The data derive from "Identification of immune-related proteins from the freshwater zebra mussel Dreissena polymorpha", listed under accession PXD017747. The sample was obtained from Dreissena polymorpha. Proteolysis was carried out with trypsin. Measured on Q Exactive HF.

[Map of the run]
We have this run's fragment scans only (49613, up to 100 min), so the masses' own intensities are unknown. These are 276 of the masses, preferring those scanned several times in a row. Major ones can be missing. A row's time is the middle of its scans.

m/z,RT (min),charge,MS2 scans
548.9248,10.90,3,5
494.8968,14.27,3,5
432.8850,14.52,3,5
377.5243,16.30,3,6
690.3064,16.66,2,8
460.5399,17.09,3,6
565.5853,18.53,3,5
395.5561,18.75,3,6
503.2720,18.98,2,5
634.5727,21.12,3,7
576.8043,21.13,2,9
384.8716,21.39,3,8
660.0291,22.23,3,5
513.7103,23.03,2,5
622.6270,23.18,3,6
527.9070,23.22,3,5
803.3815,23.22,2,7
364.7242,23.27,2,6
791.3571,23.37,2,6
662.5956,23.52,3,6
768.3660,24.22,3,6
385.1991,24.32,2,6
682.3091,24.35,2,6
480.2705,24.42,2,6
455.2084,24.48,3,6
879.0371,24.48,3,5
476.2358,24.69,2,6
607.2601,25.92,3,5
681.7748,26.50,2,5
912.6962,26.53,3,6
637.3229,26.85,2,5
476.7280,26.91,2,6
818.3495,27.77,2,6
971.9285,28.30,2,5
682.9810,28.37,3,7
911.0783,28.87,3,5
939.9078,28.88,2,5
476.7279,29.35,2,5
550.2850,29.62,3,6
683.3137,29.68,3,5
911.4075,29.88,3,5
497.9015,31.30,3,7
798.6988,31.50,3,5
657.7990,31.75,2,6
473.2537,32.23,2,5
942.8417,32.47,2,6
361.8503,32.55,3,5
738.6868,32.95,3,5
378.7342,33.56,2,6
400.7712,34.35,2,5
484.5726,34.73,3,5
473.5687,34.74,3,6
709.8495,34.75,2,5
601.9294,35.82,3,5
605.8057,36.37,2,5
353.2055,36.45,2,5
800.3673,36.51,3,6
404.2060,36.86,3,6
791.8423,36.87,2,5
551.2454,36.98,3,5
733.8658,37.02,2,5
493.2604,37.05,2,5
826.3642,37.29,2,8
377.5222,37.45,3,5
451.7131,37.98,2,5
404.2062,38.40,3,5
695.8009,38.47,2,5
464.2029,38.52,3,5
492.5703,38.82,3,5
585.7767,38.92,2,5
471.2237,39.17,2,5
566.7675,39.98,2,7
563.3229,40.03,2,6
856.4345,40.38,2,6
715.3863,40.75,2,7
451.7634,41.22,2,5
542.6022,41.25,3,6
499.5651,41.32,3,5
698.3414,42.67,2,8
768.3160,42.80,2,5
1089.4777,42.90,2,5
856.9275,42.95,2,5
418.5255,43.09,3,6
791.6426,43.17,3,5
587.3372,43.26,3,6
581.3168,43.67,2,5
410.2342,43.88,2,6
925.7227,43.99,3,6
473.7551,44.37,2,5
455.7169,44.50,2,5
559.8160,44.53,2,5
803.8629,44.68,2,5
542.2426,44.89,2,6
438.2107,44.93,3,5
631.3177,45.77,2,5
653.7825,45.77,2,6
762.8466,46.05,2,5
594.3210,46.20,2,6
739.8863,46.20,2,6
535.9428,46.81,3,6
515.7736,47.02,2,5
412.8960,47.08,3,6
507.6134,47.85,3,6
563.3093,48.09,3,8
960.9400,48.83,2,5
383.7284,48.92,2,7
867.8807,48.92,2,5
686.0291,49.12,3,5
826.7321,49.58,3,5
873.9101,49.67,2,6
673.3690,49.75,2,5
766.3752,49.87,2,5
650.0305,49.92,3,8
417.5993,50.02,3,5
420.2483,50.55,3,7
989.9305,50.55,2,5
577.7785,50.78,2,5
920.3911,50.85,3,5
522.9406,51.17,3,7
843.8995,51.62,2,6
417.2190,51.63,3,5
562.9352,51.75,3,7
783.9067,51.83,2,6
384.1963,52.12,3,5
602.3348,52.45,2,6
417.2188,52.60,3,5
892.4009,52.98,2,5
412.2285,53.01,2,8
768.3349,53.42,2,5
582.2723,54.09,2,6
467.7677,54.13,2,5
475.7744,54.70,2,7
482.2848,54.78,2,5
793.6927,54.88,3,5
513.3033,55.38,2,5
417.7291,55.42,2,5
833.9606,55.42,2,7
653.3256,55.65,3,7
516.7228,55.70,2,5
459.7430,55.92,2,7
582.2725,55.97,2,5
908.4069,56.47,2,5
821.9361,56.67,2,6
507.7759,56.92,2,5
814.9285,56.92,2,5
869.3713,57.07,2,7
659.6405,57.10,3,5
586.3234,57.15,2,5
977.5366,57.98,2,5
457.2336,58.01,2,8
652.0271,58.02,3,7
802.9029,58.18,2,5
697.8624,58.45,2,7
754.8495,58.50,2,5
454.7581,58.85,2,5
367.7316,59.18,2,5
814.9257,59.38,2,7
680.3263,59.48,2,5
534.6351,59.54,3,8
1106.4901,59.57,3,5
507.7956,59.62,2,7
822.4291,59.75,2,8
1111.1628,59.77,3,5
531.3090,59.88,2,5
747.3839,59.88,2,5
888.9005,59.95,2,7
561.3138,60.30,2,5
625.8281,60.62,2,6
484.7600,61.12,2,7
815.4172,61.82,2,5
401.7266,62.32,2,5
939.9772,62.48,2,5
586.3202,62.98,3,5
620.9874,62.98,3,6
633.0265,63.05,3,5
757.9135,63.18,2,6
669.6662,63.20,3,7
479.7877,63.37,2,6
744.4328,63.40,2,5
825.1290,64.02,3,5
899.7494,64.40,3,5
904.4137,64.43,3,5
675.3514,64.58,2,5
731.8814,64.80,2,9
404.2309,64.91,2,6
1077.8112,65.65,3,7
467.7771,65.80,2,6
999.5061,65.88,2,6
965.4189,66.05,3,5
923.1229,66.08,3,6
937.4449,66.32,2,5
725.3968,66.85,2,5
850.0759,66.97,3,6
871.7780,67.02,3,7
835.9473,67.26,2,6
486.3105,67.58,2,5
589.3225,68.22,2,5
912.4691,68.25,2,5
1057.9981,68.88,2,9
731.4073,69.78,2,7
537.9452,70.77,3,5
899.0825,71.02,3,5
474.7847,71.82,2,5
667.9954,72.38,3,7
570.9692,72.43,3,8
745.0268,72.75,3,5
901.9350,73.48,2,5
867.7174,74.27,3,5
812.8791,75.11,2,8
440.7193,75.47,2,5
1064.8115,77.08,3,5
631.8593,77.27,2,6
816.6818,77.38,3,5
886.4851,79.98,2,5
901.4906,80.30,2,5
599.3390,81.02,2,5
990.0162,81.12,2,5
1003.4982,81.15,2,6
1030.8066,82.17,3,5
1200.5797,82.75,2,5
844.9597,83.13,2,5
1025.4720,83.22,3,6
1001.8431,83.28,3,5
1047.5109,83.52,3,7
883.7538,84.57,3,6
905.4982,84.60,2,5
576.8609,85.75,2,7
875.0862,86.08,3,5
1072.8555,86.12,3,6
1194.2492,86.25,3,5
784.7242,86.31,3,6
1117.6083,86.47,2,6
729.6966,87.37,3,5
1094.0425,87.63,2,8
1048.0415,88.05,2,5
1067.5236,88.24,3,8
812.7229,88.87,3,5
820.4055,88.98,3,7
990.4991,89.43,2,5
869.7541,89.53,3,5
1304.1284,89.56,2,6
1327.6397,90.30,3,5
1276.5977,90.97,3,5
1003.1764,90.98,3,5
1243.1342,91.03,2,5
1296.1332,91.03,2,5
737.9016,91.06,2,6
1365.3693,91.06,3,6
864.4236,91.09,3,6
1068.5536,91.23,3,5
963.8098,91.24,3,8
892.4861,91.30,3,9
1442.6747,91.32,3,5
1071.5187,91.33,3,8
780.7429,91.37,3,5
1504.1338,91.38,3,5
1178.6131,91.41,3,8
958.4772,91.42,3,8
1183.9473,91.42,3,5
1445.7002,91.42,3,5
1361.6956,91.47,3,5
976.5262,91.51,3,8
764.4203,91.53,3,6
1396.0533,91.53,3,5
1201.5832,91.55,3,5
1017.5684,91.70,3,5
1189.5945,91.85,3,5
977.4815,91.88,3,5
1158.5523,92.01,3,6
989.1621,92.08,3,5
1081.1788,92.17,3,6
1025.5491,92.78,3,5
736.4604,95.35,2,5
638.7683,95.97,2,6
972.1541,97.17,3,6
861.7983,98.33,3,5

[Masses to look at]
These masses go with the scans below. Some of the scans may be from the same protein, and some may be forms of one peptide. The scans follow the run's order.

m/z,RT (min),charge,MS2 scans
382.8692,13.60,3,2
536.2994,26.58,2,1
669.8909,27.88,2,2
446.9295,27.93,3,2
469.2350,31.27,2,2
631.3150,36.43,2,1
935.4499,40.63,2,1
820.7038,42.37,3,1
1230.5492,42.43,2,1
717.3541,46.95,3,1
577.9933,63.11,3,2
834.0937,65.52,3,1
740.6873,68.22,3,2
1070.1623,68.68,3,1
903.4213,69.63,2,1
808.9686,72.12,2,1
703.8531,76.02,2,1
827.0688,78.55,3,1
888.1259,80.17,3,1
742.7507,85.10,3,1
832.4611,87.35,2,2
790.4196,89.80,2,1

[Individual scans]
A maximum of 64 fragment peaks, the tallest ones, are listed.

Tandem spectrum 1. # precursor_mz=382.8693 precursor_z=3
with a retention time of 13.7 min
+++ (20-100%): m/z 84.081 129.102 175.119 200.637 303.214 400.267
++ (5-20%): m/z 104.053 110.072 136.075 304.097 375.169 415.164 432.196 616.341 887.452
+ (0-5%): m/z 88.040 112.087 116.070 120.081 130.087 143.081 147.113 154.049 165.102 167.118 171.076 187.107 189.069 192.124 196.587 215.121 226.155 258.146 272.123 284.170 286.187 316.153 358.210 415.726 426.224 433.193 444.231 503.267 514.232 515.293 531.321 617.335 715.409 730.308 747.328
Top hit: KMGDVTDPKR, probability 0.99
Explained peaks:
ion	m/z
immonium K-NH3	84.08
immonium D	88.04
immonium M	104.05
immonium R-NH3	112.09
y1	175.12
int. MG	189.07
y3-NH3++	192.12
y3++	200.64
int. PK	226.16
int. GDV	272.12
y2-NH3	286.19
y2	303.21
int. MGD	304.10
int. DVT	316.15
y6++	358.21
y3	400.27
b4-NH3	415.16
y7++	415.73
b4	432.20
y8++	444.23
b5-NH3	514.23
y4	515.29
y5	616.34
y6	715.41
b7-NH3	730.31
b7	747.33
y8	887.45

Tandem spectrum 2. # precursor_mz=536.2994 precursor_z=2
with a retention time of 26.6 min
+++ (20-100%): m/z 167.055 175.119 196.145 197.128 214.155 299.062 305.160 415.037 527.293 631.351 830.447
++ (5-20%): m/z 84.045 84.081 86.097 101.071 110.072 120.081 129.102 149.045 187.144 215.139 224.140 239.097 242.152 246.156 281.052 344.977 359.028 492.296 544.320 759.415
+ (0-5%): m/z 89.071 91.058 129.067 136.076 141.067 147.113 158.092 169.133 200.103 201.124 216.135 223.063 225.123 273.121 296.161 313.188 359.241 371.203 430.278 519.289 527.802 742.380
Top hit: QLAQSNAIAR, probability 0.99
Explained peaks:
ion	m/z
immonium Q-NH3	84.05
immonium L/I	86.10
a1	101.07
y1-NH3	158.09
y1	175.12
a2	214.16
b2-H2O	224.14
b2-NH3	225.12
b2	242.15
y2	246.16
int. SNA	273.12
b3-NH3	296.16
b3	313.19
y3	359.24
y7-H2O++	371.20
y4	430.28
precursor-H2O++	527.29
y5	544.32
y6	631.35
y7-NH3	742.38
y7	759.42
y8	830.45

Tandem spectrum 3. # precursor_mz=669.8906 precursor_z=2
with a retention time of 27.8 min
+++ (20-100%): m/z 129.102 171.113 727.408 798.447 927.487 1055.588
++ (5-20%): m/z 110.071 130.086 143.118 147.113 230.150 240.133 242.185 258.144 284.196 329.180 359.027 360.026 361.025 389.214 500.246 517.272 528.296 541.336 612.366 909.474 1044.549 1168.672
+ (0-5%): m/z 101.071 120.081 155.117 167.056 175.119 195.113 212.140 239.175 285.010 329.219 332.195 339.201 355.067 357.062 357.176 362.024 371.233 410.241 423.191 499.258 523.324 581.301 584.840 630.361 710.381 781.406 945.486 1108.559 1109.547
Top hit: KELLQPLVNER, probability 0.99
Explained peaks:
ion	m/z
immonium Q	101.07
y1	175.12
a2	230.15
b2-H2O	240.13
b2	258.14
b3	371.23
y4-H2O	499.26
y4-NH3	500.25
y4	517.27
b5	612.37
y5	630.36
y6-NH3	710.38
y6	727.41

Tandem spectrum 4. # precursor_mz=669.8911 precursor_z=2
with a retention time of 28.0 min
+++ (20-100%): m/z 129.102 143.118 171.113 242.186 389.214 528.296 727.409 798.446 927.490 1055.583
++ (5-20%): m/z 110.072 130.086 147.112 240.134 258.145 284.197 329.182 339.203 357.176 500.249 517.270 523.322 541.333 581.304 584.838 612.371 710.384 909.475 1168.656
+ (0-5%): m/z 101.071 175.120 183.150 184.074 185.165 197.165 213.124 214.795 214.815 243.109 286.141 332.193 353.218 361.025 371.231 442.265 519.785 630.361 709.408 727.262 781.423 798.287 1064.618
Same precursor as scan 3 and at about the same time. The peaks in common include that scan's b2, b3, b5, y1, y4, y5 and y6.
Top hit: KELLQPLVNER, probability 0.99
Explained peaks:
ion	m/z
immonium Q	101.07
y1	175.12
b2-H2O	240.13
b2	258.15
int. LQP	339.20
b3-H2O	353.22
b3	371.23
y4-NH3	500.25
y4	517.27
b5	612.37
y5	630.36
y6-H2O	709.41
y6-NH3	710.38
y6	727.41
y9-NH3	1064.62

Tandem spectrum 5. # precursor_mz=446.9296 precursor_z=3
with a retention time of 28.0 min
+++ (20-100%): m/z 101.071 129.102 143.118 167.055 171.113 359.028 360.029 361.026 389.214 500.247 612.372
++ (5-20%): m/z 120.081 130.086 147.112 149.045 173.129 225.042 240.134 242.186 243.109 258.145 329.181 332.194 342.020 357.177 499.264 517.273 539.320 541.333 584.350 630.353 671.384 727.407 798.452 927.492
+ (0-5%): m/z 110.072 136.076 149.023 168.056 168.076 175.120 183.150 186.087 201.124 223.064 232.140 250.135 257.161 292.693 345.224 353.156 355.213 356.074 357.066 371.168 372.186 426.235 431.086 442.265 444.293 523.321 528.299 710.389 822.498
Same neutral mass as scan 3, at another charge and at about the same time. Shared peaks include that scan's b2, b5, y1, y4, y5 and y6.
Top hit: KELLQPLVNER, probability 0.98
Explained peaks:
ion	m/z
immonium Q	101.07
y1	175.12
b2-H2O	240.13
y4-H2O++	250.14
b2	258.15
b6++	355.21
y4-H2O	499.26
y4-NH3	500.25
y4	517.27
b5	612.37
y5	630.35
y6-NH3	710.39
y6	727.41
b7	822.50

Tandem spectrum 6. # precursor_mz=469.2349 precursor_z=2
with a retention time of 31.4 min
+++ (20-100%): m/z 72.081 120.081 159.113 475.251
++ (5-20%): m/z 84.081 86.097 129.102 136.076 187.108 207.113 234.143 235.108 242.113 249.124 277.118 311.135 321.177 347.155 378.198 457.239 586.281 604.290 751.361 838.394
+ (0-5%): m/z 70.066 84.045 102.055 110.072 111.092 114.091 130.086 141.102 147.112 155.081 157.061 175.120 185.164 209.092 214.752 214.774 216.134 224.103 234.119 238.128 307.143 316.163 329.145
Top hit: VSFEPGSSK, probability 0.99
Explained peaks:
ion	m/z
immonium P	70.07
immonium V	72.08
immonium E-H2O	84.05
immonium K-NH3	84.08
immonium E	102.06
immonium F	120.08
y1-H2O	129.10
y1-NH3	130.09
y1	147.11
int. PG	155.08
a2	159.11
b2	187.11
int. SF-CO	207.11
y2-H2O	216.13
int. PGS-H2O	224.10
y2	234.14
int. SF	235.11
y5++	238.13
int. PGS	242.11
int. FE-CO	249.12
int. FE	277.12
b3-H2O	316.16
y3	321.18
int. PGSS	329.15
y4	378.20
y5-H2O	457.24
y5	475.25
y6-H2O	586.28
y6	604.29
y7	751.36
y8	838.39

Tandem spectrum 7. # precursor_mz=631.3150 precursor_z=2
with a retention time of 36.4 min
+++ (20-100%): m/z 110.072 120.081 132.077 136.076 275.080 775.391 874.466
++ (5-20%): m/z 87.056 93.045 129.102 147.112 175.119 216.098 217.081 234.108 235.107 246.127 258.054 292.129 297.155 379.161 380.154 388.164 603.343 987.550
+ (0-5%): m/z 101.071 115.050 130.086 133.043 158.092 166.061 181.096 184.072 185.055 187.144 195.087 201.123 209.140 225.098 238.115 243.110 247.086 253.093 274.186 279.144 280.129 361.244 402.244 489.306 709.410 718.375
Top hit: NC(+57.02)LVGDNQTIK, probability 0.99
Explained peaks:
ion	m/z
a1	87.06
immonium Q	101.07
y1-H2O	129.10
y1-NH3	130.09
immonium C(cam)	133.04
y1	147.11
a2	247.09
b2-NH3	258.05
b2	275.08
y3	361.24
b3	388.16
y4	489.31
y5	603.34
y6	718.38
y7	775.39
y8	874.47
y9	987.55

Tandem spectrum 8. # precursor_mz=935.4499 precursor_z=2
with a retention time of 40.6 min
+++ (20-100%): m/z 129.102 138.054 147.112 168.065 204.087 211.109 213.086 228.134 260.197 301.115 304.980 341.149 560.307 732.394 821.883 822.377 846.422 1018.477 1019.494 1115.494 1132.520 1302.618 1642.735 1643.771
Top hit: VQPDQGLNGDNTAANDIK, probability 0.99
Explained peaks:
ion	m/z
y1-H2O	129.10
y1	147.11
b2-NH3	211.11
int. PD	213.09
b2	228.13
y2	260.20
int. DQG	301.12
y5	560.31
y7	732.39
y16++	821.88
y8	846.42
y10	1018.48
y11-NH3	1115.49
y11	1132.52
y13	1302.62

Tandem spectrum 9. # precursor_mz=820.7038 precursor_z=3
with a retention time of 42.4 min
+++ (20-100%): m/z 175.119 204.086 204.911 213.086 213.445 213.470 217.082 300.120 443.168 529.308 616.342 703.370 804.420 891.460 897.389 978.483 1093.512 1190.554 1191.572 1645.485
Top hit: NAPGC(+57.02)QPISEDTPDSSTSSGPTVR, probability 0.90
Explained peaks:
ion	m/z
y1	175.12
int. PD	213.09
int. SE	217.08
int. PDS	300.12
int. PGC(+57.02)Q	443.17
y5	529.31
y6	616.34
y7	703.37
y8	804.42
y9	891.46
y10	978.48
y11	1093.51
y12	1190.55

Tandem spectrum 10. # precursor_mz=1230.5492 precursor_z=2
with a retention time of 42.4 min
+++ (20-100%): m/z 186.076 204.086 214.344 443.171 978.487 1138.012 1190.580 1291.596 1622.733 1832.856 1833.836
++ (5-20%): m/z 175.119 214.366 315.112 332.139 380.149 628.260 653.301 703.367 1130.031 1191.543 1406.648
Same neutral mass as scan 9, in a different charge state and at about the same time. Recurring here: that scan's y1, y7, y10 and y12.
Top hit: NAPGC(+57.02)QPISEDTPDSSTSSGPTVR, probability 0.90
Explained peaks:
ion	m/z
y1	175.12
int. PGC(+57.02)	315.11
int. PGC(+57.02)Q	443.17
b6	628.26
y7	703.37
y10	978.49
y22++	1138.01
y12	1190.58
y13	1291.60
y14	1406.65
y16	1622.73
y18	1832.86

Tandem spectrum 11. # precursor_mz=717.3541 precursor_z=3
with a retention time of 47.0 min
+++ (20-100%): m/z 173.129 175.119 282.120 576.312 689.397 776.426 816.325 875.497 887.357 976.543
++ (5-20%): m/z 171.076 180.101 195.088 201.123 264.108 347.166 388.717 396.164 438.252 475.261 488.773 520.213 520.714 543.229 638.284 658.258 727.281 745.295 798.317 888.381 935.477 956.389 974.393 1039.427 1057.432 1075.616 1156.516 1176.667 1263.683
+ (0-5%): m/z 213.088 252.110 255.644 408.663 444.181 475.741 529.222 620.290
Top hit: SGHNFDSAASTVTVSLTKGDR, probability 0.99
Explained peaks:
ion	m/z
int. TV-CO	173.13
y1	175.12
int. GH	195.09
int. TV	201.12
int. HN	252.11
b3-H2O	264.11
b3	282.12
y3	347.17
y7++	388.72
b4	396.16
b8++	408.66
y8++	438.25
b9++	444.18
y4	475.26
y9++	488.77
b11-H2O++	529.22
b5	543.23
y5	576.31
b13++	638.28
b6	658.26
y6	689.40
b7-H2O	727.28
b7	745.30
y7	776.43
b8-H2O	798.32
b8	816.33
y8	875.50
b9	887.36
b10-H2O	956.39
b10	974.39
y9	976.54
b11-H2O	1057.43
y10	1075.62
b12-H2O	1156.52
y11	1176.67
y12	1263.68

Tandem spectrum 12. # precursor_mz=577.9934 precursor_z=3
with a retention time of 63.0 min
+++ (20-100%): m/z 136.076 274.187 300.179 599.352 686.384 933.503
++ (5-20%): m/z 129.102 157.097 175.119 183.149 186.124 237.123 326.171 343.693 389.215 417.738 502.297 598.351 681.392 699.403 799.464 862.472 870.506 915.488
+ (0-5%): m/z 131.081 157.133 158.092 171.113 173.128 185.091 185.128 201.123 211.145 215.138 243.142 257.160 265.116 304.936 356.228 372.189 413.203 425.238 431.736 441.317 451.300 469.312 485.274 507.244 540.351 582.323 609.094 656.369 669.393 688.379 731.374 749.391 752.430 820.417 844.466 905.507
Top hit: LGGKLETYAISPIDVR, probability 0.99
Explained peaks:
ion	m/z
immonium Y	136.08
int. SP-CO	157.10
int. AI-CO	157.13
y1-NH3	158.09
b2	171.11
int. IS-CO	173.13
y1	175.12
int. PI-CO	183.15
int. SP	185.09
int. AI	185.13
int. GK	186.12
int. IS	201.12
int. PI	211.15
int. TY-CO	237.12
y4-NH3++	243.14
y2-NH3	257.16
int. TY	265.12
y2	274.19
y5++	300.18
int. PID	326.17
y6++	343.69
b4	356.23
y3-NH3	372.19
y3	389.22
int. SPID	413.20
int. PIDV	425.24
b8++	431.74
a5	441.32
b5-H2O	451.30
b5	469.31
y4-NH3	485.27
y4	502.30
int. LETY	507.24
y5-NH3	582.32
b6	598.35
y5	599.35
b7-H2O	681.39
y6	686.38
b7	699.40
y7	799.46
b8-H2O	844.47
b8	862.47
y8	870.51
a9	905.51
b9-H2O	915.49
b9	933.50

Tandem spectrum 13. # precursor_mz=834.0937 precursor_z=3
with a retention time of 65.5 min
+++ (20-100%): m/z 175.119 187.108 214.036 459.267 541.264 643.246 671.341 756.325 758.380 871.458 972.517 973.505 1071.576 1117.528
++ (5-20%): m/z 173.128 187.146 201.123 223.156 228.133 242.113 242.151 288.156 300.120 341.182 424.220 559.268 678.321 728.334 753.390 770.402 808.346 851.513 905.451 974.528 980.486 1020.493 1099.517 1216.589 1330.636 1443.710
Top hit: SVTPGSVTSIQINVPDNLHSGSYK, probability 0.90
Explained peaks:
ion	m/z
b2	187.11
int. PGS	242.11
b3	288.16
int. PGSV	341.18
b5-H2O	424.22
y5	541.26
y10++	559.27
y6	678.32
y8	905.45
y10-H2O	1099.52
y10	1117.53
y11	1216.59
y12	1330.64
y13	1443.71

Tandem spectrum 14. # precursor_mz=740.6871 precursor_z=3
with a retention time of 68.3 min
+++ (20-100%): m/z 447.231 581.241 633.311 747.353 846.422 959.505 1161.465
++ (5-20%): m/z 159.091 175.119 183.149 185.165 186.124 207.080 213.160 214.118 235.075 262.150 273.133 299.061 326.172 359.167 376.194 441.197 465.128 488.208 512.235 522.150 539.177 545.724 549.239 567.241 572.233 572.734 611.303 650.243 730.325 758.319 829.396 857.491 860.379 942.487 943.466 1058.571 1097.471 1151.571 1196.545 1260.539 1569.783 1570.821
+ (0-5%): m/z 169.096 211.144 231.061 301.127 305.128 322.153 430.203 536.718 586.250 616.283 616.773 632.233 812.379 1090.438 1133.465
Top hit: AIGDEGM(+15.99)ERDVEHIFELSR isolated at M+1, probability 0.30; else AYKLSQQNGQTHRM(+15.99)QEER, probability 0.15
Different peptides fit this precursor.
Explained peaks, taking the likeliest candidate:
ion	m/z
y1	175.12
y2	262.15
y5++	326.17
b9++	488.21
b10-H2O++	536.72
b10++	545.72
b11-H2O++	586.25
b10	1090.44

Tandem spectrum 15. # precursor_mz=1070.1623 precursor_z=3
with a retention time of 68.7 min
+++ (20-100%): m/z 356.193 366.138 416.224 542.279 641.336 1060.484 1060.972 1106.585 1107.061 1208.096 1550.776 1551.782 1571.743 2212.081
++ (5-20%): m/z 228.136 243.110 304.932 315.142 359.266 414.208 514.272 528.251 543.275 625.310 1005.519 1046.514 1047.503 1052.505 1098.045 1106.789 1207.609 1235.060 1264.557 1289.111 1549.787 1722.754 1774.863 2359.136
Top hit: no confident match

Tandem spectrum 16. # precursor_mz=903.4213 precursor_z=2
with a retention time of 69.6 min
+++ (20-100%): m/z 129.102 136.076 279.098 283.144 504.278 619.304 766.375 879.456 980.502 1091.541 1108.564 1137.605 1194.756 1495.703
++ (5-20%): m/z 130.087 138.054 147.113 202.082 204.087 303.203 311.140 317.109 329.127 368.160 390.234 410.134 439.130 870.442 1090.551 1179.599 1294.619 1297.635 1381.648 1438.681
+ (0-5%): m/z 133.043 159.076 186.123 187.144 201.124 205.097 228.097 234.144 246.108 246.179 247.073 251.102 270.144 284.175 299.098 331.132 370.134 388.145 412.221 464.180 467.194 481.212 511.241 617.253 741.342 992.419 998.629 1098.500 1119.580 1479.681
Top hit: YFGGSDAQTIFDNSGVK, probability 0.99
Explained peaks:
ion	m/z
y1-H2O	129.10
y1-NH3	130.09
immonium Y	136.08
y1	147.11
int. NS	202.08
int. FG	205.10
y2	246.18
a2	283.14
int. DNS-H2O	299.10
y3	303.20
b2	311.14
int. DNS	317.11
b3	368.16
y4	390.23
int. FDNS	464.18
y5	504.28
y6	619.30
y7	766.38
y8	879.46
y9	980.50
y10-H2O	1090.55
y10-NH3	1091.54
y10	1108.56
y11	1179.60
y12	1294.62
y13	1381.65
y14	1438.68
y15	1495.70

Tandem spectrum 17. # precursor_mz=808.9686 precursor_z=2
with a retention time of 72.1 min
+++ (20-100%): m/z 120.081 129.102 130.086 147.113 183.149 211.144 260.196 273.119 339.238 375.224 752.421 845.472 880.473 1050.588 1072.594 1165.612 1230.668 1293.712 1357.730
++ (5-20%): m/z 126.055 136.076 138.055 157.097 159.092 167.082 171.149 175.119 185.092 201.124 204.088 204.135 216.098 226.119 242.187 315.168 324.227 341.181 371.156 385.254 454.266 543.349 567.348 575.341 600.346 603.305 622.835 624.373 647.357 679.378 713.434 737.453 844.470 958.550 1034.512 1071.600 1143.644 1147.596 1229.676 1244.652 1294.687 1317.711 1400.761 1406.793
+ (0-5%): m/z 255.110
Top hit: IPLKDGIASFTVDIK, probability 0.99
Explained peaks:
ion	m/z
immonium F	120.08
y1-H2O	129.10
y1-NH3	130.09
y1	147.11
a2	183.15
int. TV	201.12
b2	211.14
y2-H2O	242.19
y2	260.20
b3	324.23
int. PLK	339.24
y3	375.22
int. PLKD	454.27
b5	567.35
y5	575.34
b6	624.37
y12++	647.36
b13++	679.38
b7	737.45
y14++	752.42
y8	880.47
y10	1050.59
b11	1143.64
y11-H2O	1147.60
y11	1165.61
y12	1293.71
b13	1357.73
y13	1406.79

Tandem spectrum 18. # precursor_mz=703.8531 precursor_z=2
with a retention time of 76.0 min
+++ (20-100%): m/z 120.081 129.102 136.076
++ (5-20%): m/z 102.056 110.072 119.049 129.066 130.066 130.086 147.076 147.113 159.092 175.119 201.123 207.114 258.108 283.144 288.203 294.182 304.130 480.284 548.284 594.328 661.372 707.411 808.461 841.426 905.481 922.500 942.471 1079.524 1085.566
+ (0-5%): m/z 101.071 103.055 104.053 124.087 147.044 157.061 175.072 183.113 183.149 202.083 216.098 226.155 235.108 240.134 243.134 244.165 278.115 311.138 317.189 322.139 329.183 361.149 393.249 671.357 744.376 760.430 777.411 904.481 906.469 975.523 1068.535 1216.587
Top hit: SSFYNTINSVFK, probability 0.99
Explained peaks:
ion	m/z
immonium F	120.08
y1-H2O	129.10
y1-NH3	130.09
immonium Y	136.08
a2	147.08
y1	147.11
b2-H2O	157.06
b2	175.07
int. NS	202.08
int. SF-CO	207.11
int. NT	216.10
int. SF	235.11
int. YN	278.12
int. FY-CO	283.14
y2	294.18
b3-H2O	304.13
int. FY	311.14
b3	322.14
int. NTI	329.18
y3	393.25
y4	480.28
y5	594.33
y6	707.41
y7	808.46
y8-H2O	904.48
y8-NH3	905.48
y8	922.50
y9-NH3	1068.54
y9	1085.57

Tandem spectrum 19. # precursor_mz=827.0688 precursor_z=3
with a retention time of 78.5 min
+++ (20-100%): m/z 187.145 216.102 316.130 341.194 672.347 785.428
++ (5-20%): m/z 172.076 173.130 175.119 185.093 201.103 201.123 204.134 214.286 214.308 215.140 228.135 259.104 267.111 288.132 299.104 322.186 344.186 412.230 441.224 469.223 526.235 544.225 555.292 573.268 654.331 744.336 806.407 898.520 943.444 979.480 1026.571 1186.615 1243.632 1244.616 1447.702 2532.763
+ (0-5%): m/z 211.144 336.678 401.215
Top hit: no peptide assigned

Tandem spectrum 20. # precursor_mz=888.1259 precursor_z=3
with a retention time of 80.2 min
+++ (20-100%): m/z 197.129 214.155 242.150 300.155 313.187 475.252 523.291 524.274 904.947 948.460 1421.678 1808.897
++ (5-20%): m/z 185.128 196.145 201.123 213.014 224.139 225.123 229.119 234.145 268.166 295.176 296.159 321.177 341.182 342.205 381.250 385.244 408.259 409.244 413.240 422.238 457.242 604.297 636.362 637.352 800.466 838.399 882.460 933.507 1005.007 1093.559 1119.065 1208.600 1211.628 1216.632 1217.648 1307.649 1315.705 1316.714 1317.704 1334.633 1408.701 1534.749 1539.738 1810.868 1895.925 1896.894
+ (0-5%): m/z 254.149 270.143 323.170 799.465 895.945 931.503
Compared with scan 6, this peptide measures about 1724.90 Da heavier. Shared peaks include that scan's y2, y3, y5, y6 and y8.
Top hit: QLAIDLISPTAMTVDRVSFEPGSSK, probability 0.90
Explained peaks:
ion	m/z
int. LA	185.13
int. IS	201.12
a2	214.16
b2-H2O	224.14
b2-NH3	225.12
int. ID	229.12
y2	234.15
b2	242.15
int. PTA	270.14
b3-H2O	295.18
b3-NH3	296.16
int. AID	300.16
b3	313.19
y3	321.18
int. IDL	342.21
b4-H2O	408.26
b4-NH3	409.24
int. LAID	413.24
y5-H2O	457.24
y5	475.25
b5-H2O	523.29
b5-NH3	524.27
y6	604.30
b6-H2O	636.36
b6-NH3	637.35
y8	838.40
precursor-NH3+++	882.46
y17-H2O++	895.95
y17++	904.95
y18++	948.46
y19++	1005.01
y10	1093.56
y21++	1119.07
y11	1208.60
y12	1307.65
y13	1408.70
y14	1539.74
y17	1808.90
y18	1895.93

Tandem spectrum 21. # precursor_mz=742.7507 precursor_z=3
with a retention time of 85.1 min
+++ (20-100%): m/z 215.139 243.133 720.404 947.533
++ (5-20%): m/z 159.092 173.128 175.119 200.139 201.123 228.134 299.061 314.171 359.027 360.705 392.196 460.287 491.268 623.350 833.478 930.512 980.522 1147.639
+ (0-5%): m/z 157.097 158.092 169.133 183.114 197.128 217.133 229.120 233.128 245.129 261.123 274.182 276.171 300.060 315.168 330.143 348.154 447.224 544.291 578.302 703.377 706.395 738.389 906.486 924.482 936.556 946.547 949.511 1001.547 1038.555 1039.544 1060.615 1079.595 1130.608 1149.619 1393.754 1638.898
Top hit: IEAFKPFFVSLNLPYSVVR, probability 0.99
Explained peaks:
ion	m/z
y1-NH3	158.09
int. SL-CO	173.13
y1	175.12
int. SL-H2O	183.11
int. LN-CO	200.14
int. SL	201.12
a2	215.14
int. PF-CO	217.13
int. LN	228.13
int. PY-CO	233.13
b2	243.13
int. PF	245.13
int. PY	261.12
y2	274.18
int. FK	276.17
b3	314.17
int. SLN	315.17
int. EAF-H2O	330.14
int. EAF	348.15
y6++	360.71
int. PFF	392.20
int. PYSV	447.22
y4	460.29
int. PFFV	491.27
y5	623.35
y6-NH3	703.38
y6	720.40
y7	833.48
y8-NH3	930.51
y8	947.53
b8	980.52
y9	1060.62
b9	1079.60
y10-NH3	1130.61
y10	1147.64
b12	1393.75

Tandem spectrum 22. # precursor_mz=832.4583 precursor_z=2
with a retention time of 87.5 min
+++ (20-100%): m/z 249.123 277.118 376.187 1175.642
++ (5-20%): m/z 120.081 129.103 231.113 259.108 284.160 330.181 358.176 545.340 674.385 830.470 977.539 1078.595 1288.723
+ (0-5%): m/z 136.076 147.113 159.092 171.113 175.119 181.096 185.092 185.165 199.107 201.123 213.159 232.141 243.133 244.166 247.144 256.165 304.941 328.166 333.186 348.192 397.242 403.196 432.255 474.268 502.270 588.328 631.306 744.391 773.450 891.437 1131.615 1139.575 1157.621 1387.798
Top hit: EFVLPTFGVEIVTGR, probability 0.99
Explained peaks:
ion	m/z
immonium F	120.08
int. PT-CO	171.11
y1	175.12
int. PT-H2O	181.10
int. VL-CO	185.17
int. PT	199.11
int. VT	201.12
int. VL	213.16
y2	232.14
int. EI	243.13
int. FV	247.14
a2	249.12
b2-H2O	259.11
b2	277.12
y3	333.19
a3	348.19
b3-H2O	358.18
b3	376.19
int. PTFG	403.20
y4	432.26
y5	545.34
y11++	588.33
int. PTFGVE	631.31
y6	674.39
y7	773.45
y8	830.47
y9	977.54
y10	1078.60
y11-H2O	1157.62
y11	1175.64
y12	1288.72
y13	1387.80

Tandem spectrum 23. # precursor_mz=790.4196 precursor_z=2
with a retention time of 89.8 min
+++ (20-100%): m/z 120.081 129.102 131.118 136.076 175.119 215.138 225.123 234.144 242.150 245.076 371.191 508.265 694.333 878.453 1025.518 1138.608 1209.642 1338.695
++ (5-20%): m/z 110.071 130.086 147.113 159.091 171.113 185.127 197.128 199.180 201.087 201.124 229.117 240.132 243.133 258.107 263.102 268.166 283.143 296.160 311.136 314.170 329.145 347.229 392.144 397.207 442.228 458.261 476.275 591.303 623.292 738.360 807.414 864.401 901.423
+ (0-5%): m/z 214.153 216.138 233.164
Top hit: LQEAIFAIADFWR, probability 0.99
Explained peaks:
ion	m/z
immonium F	120.08
immonium W	159.09
y1	175.12
int. AI	185.13
int. EA	201.09
a2	214.15
b2-NH3	225.12
b2	242.15
int. QE	258.11
int. DF	263.10
int. EAI-H2O	296.16
int. QEA-H2O	311.14
int. EAI	314.17
int. QEA	329.15
b3	371.19
b4	442.23
y3	508.27
y4	623.29
y5	694.33
y6	807.41
y7	878.45
y8	1025.52
y9	1138.61
y10	1209.64
y11	1338.70

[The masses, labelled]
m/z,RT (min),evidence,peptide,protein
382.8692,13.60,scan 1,KMGDVTDPKR,Macroglobulin domain-containing protein (A0A9D4JVX0)
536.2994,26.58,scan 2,QLAQSNAIAR,Uncharacterized protein (A0A9D4S6B7)
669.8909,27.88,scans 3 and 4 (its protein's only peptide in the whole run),KELLQPLVNER,Mab-21-like HhH/H2TH-like domain-containing protein (A0A9D4GFY5) (rests on one peptide)
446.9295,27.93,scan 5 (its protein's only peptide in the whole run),KELLQPLVNER,Mab-21-like HhH/H2TH-like domain-containing protein (A0A9D4GFY5) (rests on one peptide)
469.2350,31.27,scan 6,VSFEPGSSK,Macroglobulin domain-containing protein (A0A9D4JVX0)
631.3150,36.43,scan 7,NC(+57.02)LVGDNQTIK,Tyrosine-protein kinase (A0A9D4QRJ1)
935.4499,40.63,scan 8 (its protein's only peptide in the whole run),VQPDQGLNGDNTAANDIK,Vitelline membrane outer layer protein 1 homolog (A0A9D3YDF4) (rests on one peptide)
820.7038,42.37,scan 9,NAPGC(+57.02)QPISEDTPDSSTSSGPTVR,Tyrosine-protein kinase (A0A9D4QRJ1)
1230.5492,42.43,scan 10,NAPGC(+57.02)QPISEDTPDSSTSSGPTVR,Tyrosine-protein kinase (A0A9D4QRJ1)
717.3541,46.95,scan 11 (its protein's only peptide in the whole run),SGHNFDSAASTVTVSLTKGDR,C1q domain-containing protein (A0A9D4M417) (rests on one peptide)
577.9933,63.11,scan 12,LGGKLETYAISPIDVR,Macroglobulin domain-containing protein (A0A9D4JVX0)
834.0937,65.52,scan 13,SVTPGSVTSIQINVPDNLHSGSYK,CD109 antigen (A0A9D4K9B4)
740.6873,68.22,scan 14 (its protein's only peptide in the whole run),AIGDEGM(+15.99)ERDVEHIFELSR isolated at M+1 (only a guess),"Glutamate decarboxylase (A0A9D4K2C6), if the peptide is right (rests on one peptide)"
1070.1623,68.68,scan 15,unknown,-
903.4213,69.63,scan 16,YFGGSDAQTIFDNSGVK,CD109 antigen (A0A9D4K9B4)
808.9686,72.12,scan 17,IPLKDGIASFTVDIK,Macroglobulin domain-containing protein (A0A9D4JVX0)
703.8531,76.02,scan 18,SSFYNTINSVFK,TLDc domain-containing protein (A0A9D4FCS5)
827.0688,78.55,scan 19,unknown,-
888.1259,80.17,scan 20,QLAIDLISPTAMTVDRVSFEPGSSK,Macroglobulin domain-containing protein (A0A9D4JVX0)
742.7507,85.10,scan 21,IEAFKPFFVSLNLPYSVVR,CD109 antigen (A0A9D4K9B4)
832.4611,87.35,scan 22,EFVLPTFGVEIVTGR,Macroglobulin domain-containing protein (A0A9D4JVX0)
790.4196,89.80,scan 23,LQEAIFAIADFWR,Protein-glucosylgalactosylhydroxylysine glucosidase (A0A9D4L912)

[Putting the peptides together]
- Scans 1, 6, 12, 17, 20 and 22: 6 peptides of Macroglobulin domain-containing protein (DPMN_128610, A0A9D4JVX0). These scans cover residues 12-36, 61-91, 127-136 and 143-157 of its 238 residues.
- Scans 7, 9 and 10: 2 peptides of Tyrosine-protein kinase (DPMN_113413, A0A9D4QRJ1). These scans cover residues 112-135 and 477-487 of its 494 residues.
- Scans 13, 16 and 21: 3 peptides of CD109 antigen (DPMN_108528, A0A9D4K9B4). These scans cover residues 68-91, 638-654 and 767-785 of its 1447 residues.